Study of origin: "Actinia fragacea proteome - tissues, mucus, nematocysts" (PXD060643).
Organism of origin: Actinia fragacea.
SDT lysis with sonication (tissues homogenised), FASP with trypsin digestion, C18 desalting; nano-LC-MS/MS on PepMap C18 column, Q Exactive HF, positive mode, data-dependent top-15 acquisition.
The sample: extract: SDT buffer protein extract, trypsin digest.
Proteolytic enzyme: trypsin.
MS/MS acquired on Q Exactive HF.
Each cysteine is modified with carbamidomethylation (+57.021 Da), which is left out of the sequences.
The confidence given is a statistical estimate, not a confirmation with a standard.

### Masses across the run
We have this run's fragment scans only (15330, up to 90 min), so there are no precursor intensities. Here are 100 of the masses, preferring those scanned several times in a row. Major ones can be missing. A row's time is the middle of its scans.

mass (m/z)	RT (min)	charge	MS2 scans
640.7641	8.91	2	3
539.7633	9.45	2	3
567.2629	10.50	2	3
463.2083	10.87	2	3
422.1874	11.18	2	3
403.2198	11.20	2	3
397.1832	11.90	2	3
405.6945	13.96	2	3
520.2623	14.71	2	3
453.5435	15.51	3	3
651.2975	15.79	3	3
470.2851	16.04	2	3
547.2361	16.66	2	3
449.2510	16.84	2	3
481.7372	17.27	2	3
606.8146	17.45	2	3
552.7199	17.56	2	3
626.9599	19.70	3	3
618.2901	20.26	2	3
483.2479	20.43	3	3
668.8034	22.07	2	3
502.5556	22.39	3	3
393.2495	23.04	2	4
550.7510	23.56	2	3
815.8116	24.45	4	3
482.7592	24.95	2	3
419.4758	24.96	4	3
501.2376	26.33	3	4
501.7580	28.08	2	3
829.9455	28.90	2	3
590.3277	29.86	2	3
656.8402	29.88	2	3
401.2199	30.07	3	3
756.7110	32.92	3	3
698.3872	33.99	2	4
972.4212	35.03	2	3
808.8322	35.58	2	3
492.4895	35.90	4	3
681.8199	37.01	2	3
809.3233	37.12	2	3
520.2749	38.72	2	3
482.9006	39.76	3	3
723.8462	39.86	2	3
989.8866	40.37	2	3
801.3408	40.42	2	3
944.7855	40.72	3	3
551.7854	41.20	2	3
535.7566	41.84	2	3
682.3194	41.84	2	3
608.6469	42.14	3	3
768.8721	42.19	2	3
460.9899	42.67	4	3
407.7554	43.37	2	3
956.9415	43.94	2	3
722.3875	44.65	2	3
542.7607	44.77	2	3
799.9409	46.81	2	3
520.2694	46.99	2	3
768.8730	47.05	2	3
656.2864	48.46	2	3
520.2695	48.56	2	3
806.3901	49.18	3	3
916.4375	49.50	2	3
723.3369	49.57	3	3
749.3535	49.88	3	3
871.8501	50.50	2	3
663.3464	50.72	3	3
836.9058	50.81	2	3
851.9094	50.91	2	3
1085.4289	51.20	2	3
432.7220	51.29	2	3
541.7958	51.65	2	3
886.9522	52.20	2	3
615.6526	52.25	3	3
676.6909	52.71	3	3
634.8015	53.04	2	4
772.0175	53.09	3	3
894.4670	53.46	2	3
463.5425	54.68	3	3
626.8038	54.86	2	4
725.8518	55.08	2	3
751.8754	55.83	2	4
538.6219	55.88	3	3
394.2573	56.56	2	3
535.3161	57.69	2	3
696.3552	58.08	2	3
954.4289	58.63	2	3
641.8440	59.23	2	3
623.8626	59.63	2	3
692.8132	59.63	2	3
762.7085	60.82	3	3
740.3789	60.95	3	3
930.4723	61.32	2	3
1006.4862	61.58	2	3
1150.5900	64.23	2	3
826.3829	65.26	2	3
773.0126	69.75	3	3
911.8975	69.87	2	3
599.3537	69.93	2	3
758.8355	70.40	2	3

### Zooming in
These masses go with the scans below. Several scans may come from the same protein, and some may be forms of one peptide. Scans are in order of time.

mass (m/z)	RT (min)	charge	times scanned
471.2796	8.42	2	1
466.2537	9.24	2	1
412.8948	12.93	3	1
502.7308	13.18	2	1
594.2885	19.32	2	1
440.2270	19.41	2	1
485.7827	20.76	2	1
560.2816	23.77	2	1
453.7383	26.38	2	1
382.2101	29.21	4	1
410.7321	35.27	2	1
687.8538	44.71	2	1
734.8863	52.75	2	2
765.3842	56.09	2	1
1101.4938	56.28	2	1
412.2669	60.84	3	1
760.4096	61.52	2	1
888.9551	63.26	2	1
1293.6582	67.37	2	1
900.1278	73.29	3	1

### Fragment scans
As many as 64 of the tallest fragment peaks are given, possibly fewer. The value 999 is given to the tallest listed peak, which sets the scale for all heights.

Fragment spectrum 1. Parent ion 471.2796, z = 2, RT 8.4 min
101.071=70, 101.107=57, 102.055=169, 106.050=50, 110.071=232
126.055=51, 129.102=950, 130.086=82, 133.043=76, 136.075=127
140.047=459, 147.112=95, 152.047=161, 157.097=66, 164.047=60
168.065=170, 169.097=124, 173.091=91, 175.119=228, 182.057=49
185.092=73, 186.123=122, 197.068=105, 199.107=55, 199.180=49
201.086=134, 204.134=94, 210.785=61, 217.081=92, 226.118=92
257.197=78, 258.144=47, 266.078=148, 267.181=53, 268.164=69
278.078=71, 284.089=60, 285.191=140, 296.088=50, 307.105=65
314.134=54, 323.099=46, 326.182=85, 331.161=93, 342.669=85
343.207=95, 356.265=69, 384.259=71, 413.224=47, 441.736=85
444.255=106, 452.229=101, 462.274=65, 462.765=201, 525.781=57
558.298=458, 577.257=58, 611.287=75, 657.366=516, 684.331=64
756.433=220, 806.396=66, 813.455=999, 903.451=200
Candidate peptides:
1. KGVVNTPAR: 0.99
Source protein: Filamin-A-like (LOC116305872, A0A6P8IWE9, Actinia tenebrosa)
What each peak is: 813.455 is y8, 129.102 is int. GV-CO, 657.366 is y6, 558.298 is y5, 175.119 is y1, 756.433 is y7, 462.765 is prec-NH3++, 285.191 is b3, 169.097 is b2-NH3, 186.123 is b2, 444.255 is y4, 343.207 is y3, 326.182 is y3-NH3, 257.197 is a3, 384.259 is b4, 268.164 is b3-NH3, 356.265 is a4, 157.097 is int. GV, 462.274 is prec-H2O++, 101.107 is a1, 199.107 is int. TP, 267.181 is b3-H2O

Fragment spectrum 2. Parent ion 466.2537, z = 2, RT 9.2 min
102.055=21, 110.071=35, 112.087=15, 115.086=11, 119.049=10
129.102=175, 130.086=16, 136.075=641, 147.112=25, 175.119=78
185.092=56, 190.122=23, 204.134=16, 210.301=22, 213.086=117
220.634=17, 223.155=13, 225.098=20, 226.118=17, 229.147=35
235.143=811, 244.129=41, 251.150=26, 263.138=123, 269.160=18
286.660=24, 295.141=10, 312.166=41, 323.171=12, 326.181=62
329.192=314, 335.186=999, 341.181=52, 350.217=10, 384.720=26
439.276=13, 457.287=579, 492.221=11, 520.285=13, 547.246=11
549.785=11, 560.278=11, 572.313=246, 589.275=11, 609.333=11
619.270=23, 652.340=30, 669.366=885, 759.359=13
Candidate peptides:
1. YVPDKPGR: 0.99
Source protein: Filamin-A-like (LOC116305872, A0A6P8IWE9, Actinia tenebrosa)
What each peak is: 335.186 is y6++, 669.366 is y6, 235.143 is a2, 136.075 is Y immonium, 457.287 is y4, 329.192 is y3, 572.313 is y5, 263.138 is b2, 213.086 is int. PD, 175.119 is y1, 326.181 is y6-H2O++, 185.092 is int. PD-CO, 341.181 is int. PDK, 312.166 is y3-NH3, 244.129 is int. DK, 229.147 is y4++, 652.340 is y6-NH3, 384.720 is y7++, 286.660 is y5++, 220.634 is y4-NH3++, 112.087 is R-NH3 immonium, 439.276 is y4-H2O

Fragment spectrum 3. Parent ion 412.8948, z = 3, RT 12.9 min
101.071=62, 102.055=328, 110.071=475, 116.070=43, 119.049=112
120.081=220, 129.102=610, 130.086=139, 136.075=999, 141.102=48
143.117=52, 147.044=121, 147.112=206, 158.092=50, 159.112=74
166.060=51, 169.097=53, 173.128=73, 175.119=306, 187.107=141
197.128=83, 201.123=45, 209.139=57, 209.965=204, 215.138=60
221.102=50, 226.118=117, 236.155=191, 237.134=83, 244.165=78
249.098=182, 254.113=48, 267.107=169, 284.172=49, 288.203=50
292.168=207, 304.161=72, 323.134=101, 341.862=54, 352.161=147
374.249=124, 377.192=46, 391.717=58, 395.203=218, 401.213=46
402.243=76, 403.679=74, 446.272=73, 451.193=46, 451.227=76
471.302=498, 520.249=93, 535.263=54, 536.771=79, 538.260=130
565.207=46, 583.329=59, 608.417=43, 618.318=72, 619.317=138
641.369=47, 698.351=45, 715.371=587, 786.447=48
Candidate peptides:
1. DVHVSVEPAKR: 0.99
Source protein: Filamin-A-like (LOC116305872, A0A6P8IWE9, Actinia tenebrosa)
What each peak is: 471.302 is y4, 110.071 is H immonium, 102.055 is E immonium, 175.119 is y1, 236.155 is y4++, 352.161 is b3, 187.107 is a2, 619.317 is b6-H2O, 538.260 is b5, 374.249 is y3, 226.118 is b4++, 520.249 is b5-H2O, 451.227 is b4, 158.092 is y1-NH3, 786.447 is y7

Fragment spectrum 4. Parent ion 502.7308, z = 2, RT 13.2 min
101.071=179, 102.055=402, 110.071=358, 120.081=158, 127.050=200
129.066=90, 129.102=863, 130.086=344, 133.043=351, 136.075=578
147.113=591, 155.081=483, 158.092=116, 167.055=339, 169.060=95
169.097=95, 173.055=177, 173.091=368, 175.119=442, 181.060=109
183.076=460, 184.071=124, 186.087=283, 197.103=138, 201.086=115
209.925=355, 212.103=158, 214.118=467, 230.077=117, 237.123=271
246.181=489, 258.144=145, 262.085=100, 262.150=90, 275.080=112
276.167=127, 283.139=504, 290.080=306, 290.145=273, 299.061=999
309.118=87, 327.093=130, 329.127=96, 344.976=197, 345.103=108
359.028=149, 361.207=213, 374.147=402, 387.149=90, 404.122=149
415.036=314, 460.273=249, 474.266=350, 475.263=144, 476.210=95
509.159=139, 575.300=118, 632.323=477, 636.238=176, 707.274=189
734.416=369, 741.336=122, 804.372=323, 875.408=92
Candidate peptides:
1. EAGDGDVDVK: 0.99
Source protein: Filamin-A-like (LOC116305872, A0A6P8IWE9, Actinia tenebrosa)
What each peak is: 129.102 is y1-H2O, 147.113 is y1, 246.181 is y2, 632.323 is y6, 183.076 is b2-H2O, 102.055 is a1, 173.091 is a2, 130.086 is y1-NH3, 804.372 is y8, 460.273 is y4, 361.207 is y3, 575.300 is y5, 230.077 is int. GDG, 201.086 is b2, 345.103 is int. GDGD, 875.408 is y9, 387.149 is int. DGDV

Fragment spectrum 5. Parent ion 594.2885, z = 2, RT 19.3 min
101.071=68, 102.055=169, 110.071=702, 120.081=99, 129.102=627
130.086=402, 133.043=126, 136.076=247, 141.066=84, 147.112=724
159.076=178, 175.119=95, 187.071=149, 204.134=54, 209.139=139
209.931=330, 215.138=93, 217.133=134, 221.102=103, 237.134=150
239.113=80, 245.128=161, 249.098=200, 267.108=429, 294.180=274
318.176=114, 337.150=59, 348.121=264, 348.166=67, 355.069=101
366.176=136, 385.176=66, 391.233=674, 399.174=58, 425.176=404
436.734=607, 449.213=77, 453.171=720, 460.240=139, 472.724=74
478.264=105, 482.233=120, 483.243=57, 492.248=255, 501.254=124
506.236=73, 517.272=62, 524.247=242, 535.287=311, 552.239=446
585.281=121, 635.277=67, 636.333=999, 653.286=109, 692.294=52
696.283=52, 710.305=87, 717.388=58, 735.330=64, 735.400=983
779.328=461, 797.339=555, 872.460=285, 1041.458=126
Candidate peptides:
1. ADEHVTGSPFK: 0.99
Source protein: Filamin-A-like (LOC116305872, A0A6P8IWE9, Actinia tenebrosa)
What each peak is: 636.333 is y6, 735.400 is y7, 147.112 is y1, 453.171 is b4, 110.071 is H immonium, 391.233 is y3, 129.102 is y1-H2O, 436.734 is y8++, 797.339 is b8, 779.328 is b8-H2O, 552.239 is b5, 267.108 is int. EH, 425.176 is a4, 130.086 is y1-NH3, 535.287 is y5, 872.460 is y8, 294.180 is y2, 492.248 is y9-H2O++, 524.247 is a5, 249.098 is int. EH-H2O, 159.076 is a2, 102.055 is E immonium, 245.128 is int. PF, 237.134 is int. HV, 187.071 is b2, 209.139 is int. HV-CO, 366.176 is int. EHV, 217.133 is int. PF-CO, 1041.458 is b10, 501.254 is y9++, 585.281 is prec-H2O++, 653.286 is b6, 478.264 is y4, 120.081 is F immonium, 710.305 is b7, 239.113 is int. EH-CO, 348.166 is int. EHV-H2O, 635.277 is b6-H2O, 517.272 is y5-H2O, 399.174 is b8++, 717.388 is y7-H2O, 692.294 is b7-H2O

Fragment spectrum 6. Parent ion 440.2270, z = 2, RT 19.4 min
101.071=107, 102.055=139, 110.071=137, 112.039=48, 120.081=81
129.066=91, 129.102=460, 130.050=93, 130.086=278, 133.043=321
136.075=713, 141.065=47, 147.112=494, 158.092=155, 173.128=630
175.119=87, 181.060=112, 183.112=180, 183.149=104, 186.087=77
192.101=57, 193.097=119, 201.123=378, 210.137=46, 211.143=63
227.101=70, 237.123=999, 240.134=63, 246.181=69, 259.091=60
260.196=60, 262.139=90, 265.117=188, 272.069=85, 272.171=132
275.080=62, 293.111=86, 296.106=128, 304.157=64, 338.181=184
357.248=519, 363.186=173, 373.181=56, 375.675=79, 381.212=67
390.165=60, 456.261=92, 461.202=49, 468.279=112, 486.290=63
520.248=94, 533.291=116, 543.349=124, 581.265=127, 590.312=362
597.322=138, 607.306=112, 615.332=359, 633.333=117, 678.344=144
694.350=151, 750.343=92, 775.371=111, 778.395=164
Candidate peptides:
1. TYEEPLK: 0.99
Source protein: Filamin-A-like (LOC116305872, A0A6P8IWE9, Actinia tenebrosa)
What each peak is: 237.123 is a2, 136.075 is Y immonium, 357.248 is y3, 147.112 is y1, 129.102 is y1-H2O, 615.332 is y5, 130.086 is y1-NH3, 265.117 is b2, 778.395 is y6, 102.055 is E immonium, 597.322 is y5-H2O, 468.279 is y4-H2O, 486.290 is y4, 260.196 is y2

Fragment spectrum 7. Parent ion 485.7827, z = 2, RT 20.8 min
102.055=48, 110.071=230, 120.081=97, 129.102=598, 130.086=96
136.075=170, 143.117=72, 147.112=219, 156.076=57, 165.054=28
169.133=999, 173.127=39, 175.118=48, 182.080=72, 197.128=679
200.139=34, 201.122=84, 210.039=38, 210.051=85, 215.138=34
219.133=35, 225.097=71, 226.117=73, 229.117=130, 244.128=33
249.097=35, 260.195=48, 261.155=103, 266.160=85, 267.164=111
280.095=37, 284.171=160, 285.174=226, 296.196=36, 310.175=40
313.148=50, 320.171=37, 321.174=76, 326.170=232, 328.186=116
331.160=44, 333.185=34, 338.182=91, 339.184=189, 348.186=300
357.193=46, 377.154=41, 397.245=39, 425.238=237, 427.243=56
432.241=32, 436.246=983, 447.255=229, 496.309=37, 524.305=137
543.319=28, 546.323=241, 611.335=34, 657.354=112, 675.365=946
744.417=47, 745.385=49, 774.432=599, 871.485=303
Candidate peptides:
1. VPVEVVSNK: 0.99
Source protein: Filamin-A-like (LOC116305872, A0A6P8IWE9, Actinia tenebrosa)
What each peak is: 169.133 is a2, 436.246 is y8++, 675.365 is y6, 197.128 is b2, 774.432 is y7, 129.102 is y1-H2O, 871.485 is y8, 348.186 is y3, 546.323 is y5, 425.238 is b4, 326.170 is int. PVE, 447.255 is y4, 147.112 is y1, 524.305 is b5, 229.117 is int. VE, 328.186 is int. VEV, 657.354 is y6-H2O, 261.155 is y2, 130.086 is y1-NH3, 201.122 is int. VE-CO, 427.243 is y8-H2O++, 102.055 is E immonium, 331.160 is y3-NH3, 310.175 is int. VEV-H2O, 397.245 is a4, 496.309 is a5, 296.196 is b3, 611.335 is int. PVEVVS, 244.128 is y2-NH3

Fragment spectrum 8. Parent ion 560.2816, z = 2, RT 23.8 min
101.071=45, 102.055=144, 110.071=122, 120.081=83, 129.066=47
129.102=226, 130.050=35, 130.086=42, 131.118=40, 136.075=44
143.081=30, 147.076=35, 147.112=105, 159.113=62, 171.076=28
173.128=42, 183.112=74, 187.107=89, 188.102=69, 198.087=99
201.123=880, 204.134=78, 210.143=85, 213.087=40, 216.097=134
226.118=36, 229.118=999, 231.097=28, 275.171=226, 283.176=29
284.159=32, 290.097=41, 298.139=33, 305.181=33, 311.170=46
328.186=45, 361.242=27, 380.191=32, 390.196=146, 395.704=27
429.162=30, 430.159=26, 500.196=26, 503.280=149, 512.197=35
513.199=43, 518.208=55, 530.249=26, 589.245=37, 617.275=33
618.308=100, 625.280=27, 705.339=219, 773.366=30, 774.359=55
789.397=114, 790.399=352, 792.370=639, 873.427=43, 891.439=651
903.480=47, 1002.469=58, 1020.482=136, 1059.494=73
Candidate peptides:
1. VEVSSDLDAGK: 0.99
Source protein: Filamin-A-like (LOC116305872, A0A6P8IWE9, Actinia tenebrosa)
What each peak is: 229.118 is b2, 201.123 is a2, 891.439 is y9, 792.370 is y8, 129.102 is y1-H2O, 275.171 is y3, 705.339 is y7, 503.280 is y5, 390.196 is y4, 102.055 is E immonium, 1020.482 is y10, 147.112 is y1, 618.308 is y6, 187.107 is y2-NH3, 204.134 is y2, 1002.469 is y10-H2O, 774.359 is y8-H2O, 129.066 is int. AG, 101.071 is int. AG-CO, 328.186 is b3, 873.427 is y9-H2O, 130.086 is y1-NH3, 290.097 is int. SSD, 617.275 is b6

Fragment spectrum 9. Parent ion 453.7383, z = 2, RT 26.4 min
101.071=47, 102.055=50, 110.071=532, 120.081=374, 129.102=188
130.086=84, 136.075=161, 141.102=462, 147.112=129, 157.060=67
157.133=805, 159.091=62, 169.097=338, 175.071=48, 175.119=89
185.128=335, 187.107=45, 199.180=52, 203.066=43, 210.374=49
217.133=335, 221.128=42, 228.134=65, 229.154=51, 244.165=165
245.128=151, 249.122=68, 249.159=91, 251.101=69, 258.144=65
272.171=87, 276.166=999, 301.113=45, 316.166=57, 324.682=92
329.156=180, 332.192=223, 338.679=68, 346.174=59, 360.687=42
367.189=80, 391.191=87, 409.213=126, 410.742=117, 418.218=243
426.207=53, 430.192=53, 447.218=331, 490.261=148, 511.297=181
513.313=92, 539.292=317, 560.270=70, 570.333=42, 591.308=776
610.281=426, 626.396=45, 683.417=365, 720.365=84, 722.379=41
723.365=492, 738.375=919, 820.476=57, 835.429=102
Candidate peptides:
1. APFTVDTR: 0.99
Source protein: Filamin-A-like (LOC116305872, A0A6P8IWE9, Actinia tenebrosa)
What each peak is: 276.166 is y2, 738.375 is y6, 591.308 is y5, 141.102 is a2, 120.081 is F immonium, 169.097 is b2, 418.218 is y7++, 490.261 is y4, 409.213 is y7-H2O++, 835.429 is y7, 175.119 is y1, 391.191 is y3, 720.365 is y6-H2O, 560.270 is int. PFTVD, 346.174 is int. PFT, 316.166 is b3, 360.687 is y6-H2O++
Probable co-eluting peptide: ALLYDGQK, 2+, precursor 454.25. Ions: 147.112 is y1, 185.128 is b2, 332.192 is y3, 447.218 is y4, 610.281 is y5, 723.365 is y6

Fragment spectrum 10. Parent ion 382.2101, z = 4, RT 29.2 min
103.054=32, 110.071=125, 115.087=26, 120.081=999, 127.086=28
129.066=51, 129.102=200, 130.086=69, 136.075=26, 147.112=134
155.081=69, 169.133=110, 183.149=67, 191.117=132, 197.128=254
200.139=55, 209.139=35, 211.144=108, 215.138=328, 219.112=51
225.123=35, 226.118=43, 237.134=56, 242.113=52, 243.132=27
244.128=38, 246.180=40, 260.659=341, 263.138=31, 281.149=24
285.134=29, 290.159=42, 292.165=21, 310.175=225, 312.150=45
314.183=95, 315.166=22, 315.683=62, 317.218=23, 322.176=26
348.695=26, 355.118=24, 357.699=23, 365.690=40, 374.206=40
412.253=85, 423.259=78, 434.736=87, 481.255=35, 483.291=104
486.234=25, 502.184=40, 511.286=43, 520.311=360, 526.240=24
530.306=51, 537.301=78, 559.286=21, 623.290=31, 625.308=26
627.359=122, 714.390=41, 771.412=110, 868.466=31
Candidate peptides:
1. FADKPVPGSPFHVK: 0.99
Source protein: Filamin-A-like (LOC116305872, A0A6P8IWE9, Actinia tenebrosa)
What each peak is: 120.081 is F immonium, 129.102 is y1-H2O, 147.112 is y1, 191.117 is a2, 110.071 is H immonium, 627.359 is y5, 771.412 is y7, 314.183 is y5++, 434.736 is y8++, 130.086 is y1-NH3, 242.113 is int. PGS, 530.306 is y4, 219.112 is b2, 290.159 is y8+++, 714.390 is y6, 246.180 is y2, 481.255 is int. PFHV, 868.466 is y8, 623.290 is int. PGSPFH, 348.695 is y6-H2O++, 486.234 is int. PGSPF, 357.699 is y6++, 315.166 is int. ADK, 559.286 is b5

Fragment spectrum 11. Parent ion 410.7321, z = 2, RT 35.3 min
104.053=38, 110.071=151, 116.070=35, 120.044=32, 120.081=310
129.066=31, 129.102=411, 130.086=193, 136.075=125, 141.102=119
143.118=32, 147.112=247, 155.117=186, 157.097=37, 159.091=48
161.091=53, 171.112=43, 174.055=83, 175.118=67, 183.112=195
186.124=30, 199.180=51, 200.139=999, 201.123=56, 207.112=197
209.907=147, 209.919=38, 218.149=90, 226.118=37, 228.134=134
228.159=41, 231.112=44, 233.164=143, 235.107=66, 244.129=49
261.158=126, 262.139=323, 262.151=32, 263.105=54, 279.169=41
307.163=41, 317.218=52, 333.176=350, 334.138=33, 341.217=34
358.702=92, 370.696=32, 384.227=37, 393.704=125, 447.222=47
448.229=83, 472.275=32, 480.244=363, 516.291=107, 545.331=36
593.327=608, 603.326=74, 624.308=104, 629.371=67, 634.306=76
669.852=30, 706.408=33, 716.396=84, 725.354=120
Candidate peptides:
1. NILFADK: 0.98
Source protein: Filamin-A-like (LOC116305872, A0A6P8IWE9, Actinia tenebrosa)
What each peak is: 200.139 is a2, 593.327 is y5, 129.102 is y1-H2O, 480.244 is y4, 333.176 is y3, 262.139 is y2, 120.081 is F immonium, 147.112 is y1, 130.086 is y1-NH3, 233.164 is int. LF-CO, 228.134 is b2, 261.158 is int. LF, 244.129 is y2-H2O, 447.222 is int. LFAD, 341.217 is b3, 334.138 is int. FAD, 706.408 is y6

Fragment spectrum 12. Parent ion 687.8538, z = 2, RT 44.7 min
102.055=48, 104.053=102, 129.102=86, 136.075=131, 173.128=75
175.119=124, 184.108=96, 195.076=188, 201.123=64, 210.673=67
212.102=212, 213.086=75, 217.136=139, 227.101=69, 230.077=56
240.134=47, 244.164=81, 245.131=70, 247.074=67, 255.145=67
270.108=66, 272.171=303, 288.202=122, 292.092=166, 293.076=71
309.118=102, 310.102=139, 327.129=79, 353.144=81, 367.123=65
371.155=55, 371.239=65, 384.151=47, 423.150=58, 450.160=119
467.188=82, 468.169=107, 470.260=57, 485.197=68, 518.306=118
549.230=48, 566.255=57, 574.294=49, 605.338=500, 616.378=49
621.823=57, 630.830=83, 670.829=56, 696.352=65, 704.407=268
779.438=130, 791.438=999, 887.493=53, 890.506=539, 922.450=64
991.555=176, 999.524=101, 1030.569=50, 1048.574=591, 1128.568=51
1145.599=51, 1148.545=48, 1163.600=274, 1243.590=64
Candidate peptides:
1. NPDGTVSVSFVPR: 0.99
Source protein: Filamin-A-like (LOC116305872, A0A6P8IWE9, Actinia tenebrosa)
What each peak is: 791.438 is y7, 1048.574 is y10, 890.506 is y8, 605.338 is y5, 272.171 is y2, 1163.600 is y11, 704.407 is y6, 212.102 is b2, 195.076 is b2-NH3, 991.555 is y9, 310.102 is b3-NH3, 175.119 is y1, 518.306 is y4, 468.169 is b5-NH3, 309.118 is b3-H2O, 184.108 is a2, 630.830 is y12++, 467.188 is b5-H2O, 327.129 is b3, 173.128 is int. TV-CO, 213.086 is int. PD, 485.197 is b5, 255.145 is y2-NH3, 270.108 is int. PDG, 367.123 is b4-NH3, 371.239 is y3, 201.123 is int. TV, 621.823 is y12-H2O++, 566.255 is b6-H2O, 371.155 is int. PDGT, 1145.599 is y11-H2O, 1030.569 is y10-H2O, 384.151 is b4

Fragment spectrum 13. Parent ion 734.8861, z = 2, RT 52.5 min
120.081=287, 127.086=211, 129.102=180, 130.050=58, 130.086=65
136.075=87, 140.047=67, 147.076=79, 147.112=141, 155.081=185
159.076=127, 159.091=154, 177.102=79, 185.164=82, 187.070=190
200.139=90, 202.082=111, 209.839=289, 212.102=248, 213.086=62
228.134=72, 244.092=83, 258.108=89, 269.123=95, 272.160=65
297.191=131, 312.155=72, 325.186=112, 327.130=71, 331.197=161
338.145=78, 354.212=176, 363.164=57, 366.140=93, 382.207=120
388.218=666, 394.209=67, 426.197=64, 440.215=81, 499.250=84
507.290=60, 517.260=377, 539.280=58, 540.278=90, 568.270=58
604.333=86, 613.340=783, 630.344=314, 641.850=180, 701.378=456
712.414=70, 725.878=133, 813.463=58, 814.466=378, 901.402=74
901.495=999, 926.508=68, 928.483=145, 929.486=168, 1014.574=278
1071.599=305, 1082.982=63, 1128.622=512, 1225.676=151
Candidate peptides:
1. DAGPGGLSLAIEGPSK: 0.99
Source protein: Filamin-A-like (LOC116305872, A0A6P8IWE9, Actinia tenebrosa)
What each peak is: 901.495 is y9, 613.340 is y13++, 388.218 is y4, 1128.622 is y12, 701.378 is y7, 814.466 is y8, 517.260 is y5, 630.344 is y6, 1071.599 is y11, 1014.574 is y10, 212.102 is int. GPG, 127.086 is int. GP-CO, 187.070 is b2, 155.081 is int. GP, 641.850 is y14++, 129.102 is y1-H2O, 331.197 is y3, 1225.676 is y13, 147.112 is y1, 725.878 is prec-H2O++, 159.076 is a2, 325.186 is int. PGGL, 269.123 is int. GPGG, 540.278 is a7, 604.333 is y13-H2O++, 499.250 is y5-H2O, 244.092 is b3, 228.134 is int. GGL, 130.086 is y1-NH3, 272.160 is int. SLA, 568.270 is b7

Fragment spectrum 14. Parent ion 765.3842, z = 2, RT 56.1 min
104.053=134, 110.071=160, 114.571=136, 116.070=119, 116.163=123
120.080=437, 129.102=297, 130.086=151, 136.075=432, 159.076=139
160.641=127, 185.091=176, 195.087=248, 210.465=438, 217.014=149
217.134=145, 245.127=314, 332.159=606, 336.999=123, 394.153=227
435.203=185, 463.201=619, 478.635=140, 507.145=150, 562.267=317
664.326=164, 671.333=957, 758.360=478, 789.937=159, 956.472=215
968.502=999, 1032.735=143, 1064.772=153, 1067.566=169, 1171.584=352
Candidate peptides:
1. SPFMVPISPPGDASK: 0.99
Source protein: Filamin-A-like (LOC116305872, A0A6P8IWE9, Actinia tenebrosa)
What each peak is: 968.502 is y10, 671.333 is y7, 463.201 is b4, 332.159 is b3, 758.360 is y8, 120.080 is F immonium, 562.267 is b5, 245.127 is int. PF, 129.102 is y1-H2O, 435.203 is a4, 185.091 is b2, 1067.566 is y11, 130.086 is y1-NH3, 217.134 is int. PF-CO, 159.076 is int. AS, 104.053 is M immonium

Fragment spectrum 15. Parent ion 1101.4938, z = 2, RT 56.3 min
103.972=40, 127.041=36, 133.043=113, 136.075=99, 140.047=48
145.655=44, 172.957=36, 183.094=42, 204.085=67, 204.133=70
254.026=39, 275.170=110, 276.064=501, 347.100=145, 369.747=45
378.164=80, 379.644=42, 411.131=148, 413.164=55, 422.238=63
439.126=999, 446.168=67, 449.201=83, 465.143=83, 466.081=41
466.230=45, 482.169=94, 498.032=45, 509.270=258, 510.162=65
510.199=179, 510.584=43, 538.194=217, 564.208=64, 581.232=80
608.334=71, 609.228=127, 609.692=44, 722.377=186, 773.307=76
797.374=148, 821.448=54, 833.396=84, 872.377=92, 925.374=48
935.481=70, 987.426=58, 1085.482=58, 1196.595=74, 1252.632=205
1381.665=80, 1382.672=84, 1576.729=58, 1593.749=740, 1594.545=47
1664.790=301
Candidate peptides:
1. CDYVAPDEGPYNVNVSFAGK: 0.99
Source protein: Filamin-A-like (LOC116305872, A0A6P8IWE9, Actinia tenebrosa)
What each peak is: 439.126 is b3, 1593.749 is y15, 276.064 is b2, 1664.790 is y16, 509.270 is y5, 538.194 is b4, 1252.632 is y12, 722.377 is y7, 510.199 is a4, 411.131 is a3, 797.374 is y15++, 609.228 is b5, 133.043 is a1, 275.170 is y3, 136.075 is Y immonium, 1382.672 is y13 iso1, 449.201 is int. DYVA, 581.232 is a5, 1381.665 is y13, 378.164 is int. DYV, 608.334 is y6, 204.133 is y2, 422.238 is y4, 1576.729 is y15-NH3, 413.164 is int. APDE, 821.448 is y8

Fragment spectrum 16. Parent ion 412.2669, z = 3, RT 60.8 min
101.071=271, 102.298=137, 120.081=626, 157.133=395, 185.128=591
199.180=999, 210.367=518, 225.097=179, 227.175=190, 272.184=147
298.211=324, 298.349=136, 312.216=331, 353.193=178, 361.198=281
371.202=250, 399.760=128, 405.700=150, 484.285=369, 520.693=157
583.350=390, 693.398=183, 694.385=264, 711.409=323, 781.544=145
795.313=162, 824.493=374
Candidate peptides:
1. LIALLQVLSHK: 0.99
Source protein: Filamin-A-like (LOC116305872, A0A6P8IWE9, Actinia tenebrosa)
What each peak is: 199.180 is a2, 185.128 is int. IA, 157.133 is int. IA-CO, 583.350 is y5, 824.493 is y7, 484.285 is y4, 298.211 is b3, 711.409 is y6, 101.071 is Q immonium, 694.385 is y6-NH3, 371.202 is y3, 227.175 is b2, 693.398 is y6-H2O, 225.097 is int. SH, 353.193 is y3-H2O

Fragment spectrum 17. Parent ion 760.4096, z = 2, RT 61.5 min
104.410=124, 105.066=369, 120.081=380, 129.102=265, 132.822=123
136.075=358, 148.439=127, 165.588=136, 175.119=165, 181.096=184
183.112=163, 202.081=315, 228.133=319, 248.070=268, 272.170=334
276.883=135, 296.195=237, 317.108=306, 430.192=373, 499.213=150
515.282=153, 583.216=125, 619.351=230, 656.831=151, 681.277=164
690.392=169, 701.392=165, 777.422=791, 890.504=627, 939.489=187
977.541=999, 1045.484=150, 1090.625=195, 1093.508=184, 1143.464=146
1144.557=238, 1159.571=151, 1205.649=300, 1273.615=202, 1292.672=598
Candidate peptides:
1. INSDLSLSASFIPR: 0.99
Source protein: Filamin-A-like (LOC116305872, A0A6P8IWE9, Actinia tenebrosa)
What each peak is: 977.541 is y9, 777.422 is y7, 890.504 is y8, 1292.672 is y12, 120.081 is F immonium, 430.192 is b4, 272.170 is y2, 228.133 is b2, 202.081 is int. NS, 317.108 is int. NSD, 1205.649 is y11, 619.351 is y5, 1090.625 is y10, 690.392 is y6, 175.119 is y1

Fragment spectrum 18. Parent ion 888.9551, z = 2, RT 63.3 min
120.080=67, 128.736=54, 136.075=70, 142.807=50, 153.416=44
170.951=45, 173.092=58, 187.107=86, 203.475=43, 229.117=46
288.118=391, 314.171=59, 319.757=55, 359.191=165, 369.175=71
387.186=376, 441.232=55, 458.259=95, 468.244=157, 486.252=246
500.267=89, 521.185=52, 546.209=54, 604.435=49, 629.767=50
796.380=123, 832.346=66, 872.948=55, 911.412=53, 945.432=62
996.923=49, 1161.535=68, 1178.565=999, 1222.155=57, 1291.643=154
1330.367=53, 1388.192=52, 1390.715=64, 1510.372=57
Candidate peptides:
1. TADVVIPGLDNYGDLSK: 0.90
Source protein: Filamin-A-like (LOC116305872, A0A6P8IWE9, Actinia tenebrosa)
What each peak is: 1178.565 is y11, 288.118 is b3, 387.186 is b4, 486.252 is b5, 359.191 is a4, 468.244 is b5-H2O, 1291.643 is y12, 796.380 is y7, 458.259 is a5, 369.175 is b4-H2O, 136.075 is Y immonium, 1161.535 is y11-NH3, 1390.715 is y13, 314.171 is int. DVV, 173.092 is b2, 911.412 is y8, 229.117 is int. LD

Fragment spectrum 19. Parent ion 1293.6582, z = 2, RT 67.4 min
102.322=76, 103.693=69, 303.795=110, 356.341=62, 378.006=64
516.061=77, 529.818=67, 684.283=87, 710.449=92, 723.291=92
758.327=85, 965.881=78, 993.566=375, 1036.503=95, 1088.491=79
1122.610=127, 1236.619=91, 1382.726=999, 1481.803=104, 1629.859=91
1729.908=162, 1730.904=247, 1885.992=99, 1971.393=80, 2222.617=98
Candidate peptides:
1. VNDDGSLGVTFVPYEPGEHLISIK: 0.90
Source protein: Filamin-A-like (LOC116305872, A0A6P8IWE9, Actinia tenebrosa)
What each peak is: 1382.726 is y12, 993.566 is y9, 1730.904 is y15 iso1, 1729.908 is y15, 1122.610 is y10, 1481.803 is y13, 1885.992 is y17, 710.449 is y6, 684.283 is b7-NH3, 758.327 is b8, 1088.491 is b11-NH3

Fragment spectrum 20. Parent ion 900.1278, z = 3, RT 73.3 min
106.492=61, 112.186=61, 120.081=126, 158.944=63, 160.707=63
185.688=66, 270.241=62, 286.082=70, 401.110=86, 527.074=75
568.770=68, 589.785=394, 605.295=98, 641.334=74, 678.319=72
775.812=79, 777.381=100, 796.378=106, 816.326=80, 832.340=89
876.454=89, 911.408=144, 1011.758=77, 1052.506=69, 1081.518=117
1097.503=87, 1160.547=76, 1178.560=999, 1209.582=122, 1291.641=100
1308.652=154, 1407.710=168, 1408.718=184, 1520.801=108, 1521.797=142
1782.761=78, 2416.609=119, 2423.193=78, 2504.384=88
Against scan 18, this peptide measures about 921.47 Da heavier. Recurring here: scan 18's y7, y8, y11 and y12. Shifted by that mass: that scan's b3 to 1209.582 (b12 here), b4 to 1308.652 (b13 here), b5 to 1407.710 (b14 here).
Candidate peptides:
1. LGDVFPVGHTADVVIPGLDNYGDLSK: 0.90
Source protein: Filamin-A-like (LOC116305872, A0A6P8IWE9, Actinia tenebrosa)
What each peak is: 1178.560 is y11, 589.785 is y11++, 1408.718 is b14 iso1, 1407.710 is b14, 1308.652 is b13, 911.408 is y8, 1521.797 is b15 iso1, 120.081 is F immonium, 1209.582 is b12, 1081.518 is y10, 1520.801 is b15, 796.378 is y7, 1291.641 is y12, 605.295 is b12++, 1160.547 is y11-H2O

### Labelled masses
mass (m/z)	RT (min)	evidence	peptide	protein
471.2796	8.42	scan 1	KGVVNTPAR	Filamin-A-like (A0A6P8IWE9)
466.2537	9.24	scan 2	YVPDKPGR	Filamin-A-like (A0A6P8IWE9)
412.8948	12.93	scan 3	DVHVSVEPAKR	Filamin-A-like (A0A6P8IWE9)
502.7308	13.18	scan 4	EAGDGDVDVK	Filamin-A-like (A0A6P8IWE9)
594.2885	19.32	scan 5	ADEHVTGSPFK	Filamin-A-like (A0A6P8IWE9)
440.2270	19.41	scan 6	TYEEPLK	Filamin-A-like (A0A6P8IWE9)
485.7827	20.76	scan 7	VPVEVVSNK	Filamin-A-like (A0A6P8IWE9)
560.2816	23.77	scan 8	VEVSSDLDAGK	Filamin-A-like (A0A6P8IWE9)
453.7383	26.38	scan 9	APFTVDTR	Filamin-A-like (A0A6P8IWE9)
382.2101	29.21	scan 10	FADKPVPGSPFHVK	Filamin-A-like (A0A6P8IWE9)
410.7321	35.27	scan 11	NILFADK	Filamin-A-like (A0A6P8IWE9)
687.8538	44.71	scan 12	NPDGTVSVSFVPR	Filamin-A-like (A0A6P8IWE9)
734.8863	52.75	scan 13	DAGPGGLSLAIEGPSK	Filamin-A-like (A0A6P8IWE9)
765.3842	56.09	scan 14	SPFMVPISPPGDASK	Filamin-A-like (A0A6P8IWE9)
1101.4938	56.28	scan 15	CDYVAPDEGPYNVNVSFAGK	Filamin-A-like (A0A6P8IWE9)
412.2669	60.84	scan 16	LIALLQVLSHK	Filamin-A-like (A0A6P8IWE9)
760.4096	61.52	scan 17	INSDLSLSASFIPR	Filamin-A-like (A0A6P8IWE9)
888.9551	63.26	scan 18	TADVVIPGLDNYGDLSK	Filamin-A-like (A0A6P8IWE9)
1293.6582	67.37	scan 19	VNDDGSLGVTFVPYEPGEHLISIK	Filamin-A-like (A0A6P8IWE9)
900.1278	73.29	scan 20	LGDVFPVGHTADVVIPGLDNYGDLSK	Filamin-A-like (A0A6P8IWE9)

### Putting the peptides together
- Scans 1, 2, 3, 4, 5, 6, 7, 8, 9, 10, 11, 12, 13, 14, 15, 16, 17, 18, 19 and 20: 20 peptides of Filamin-A-like (LOC116305872, A0A6P8IWE9, Actinia tenebrosa). These scans cover residues 59-69, 355-365, 485-492, 641-655, 682-691, 819-825, 972-982, 1002-1021, 1387-1394, 1467-1475, 1497-1510, 1643-1658, 1757-1780, 1800-1825, 1846-1858, 1934-1947, 2280-2286, 2347-2355 and 2409-2419 of its 2923 residues.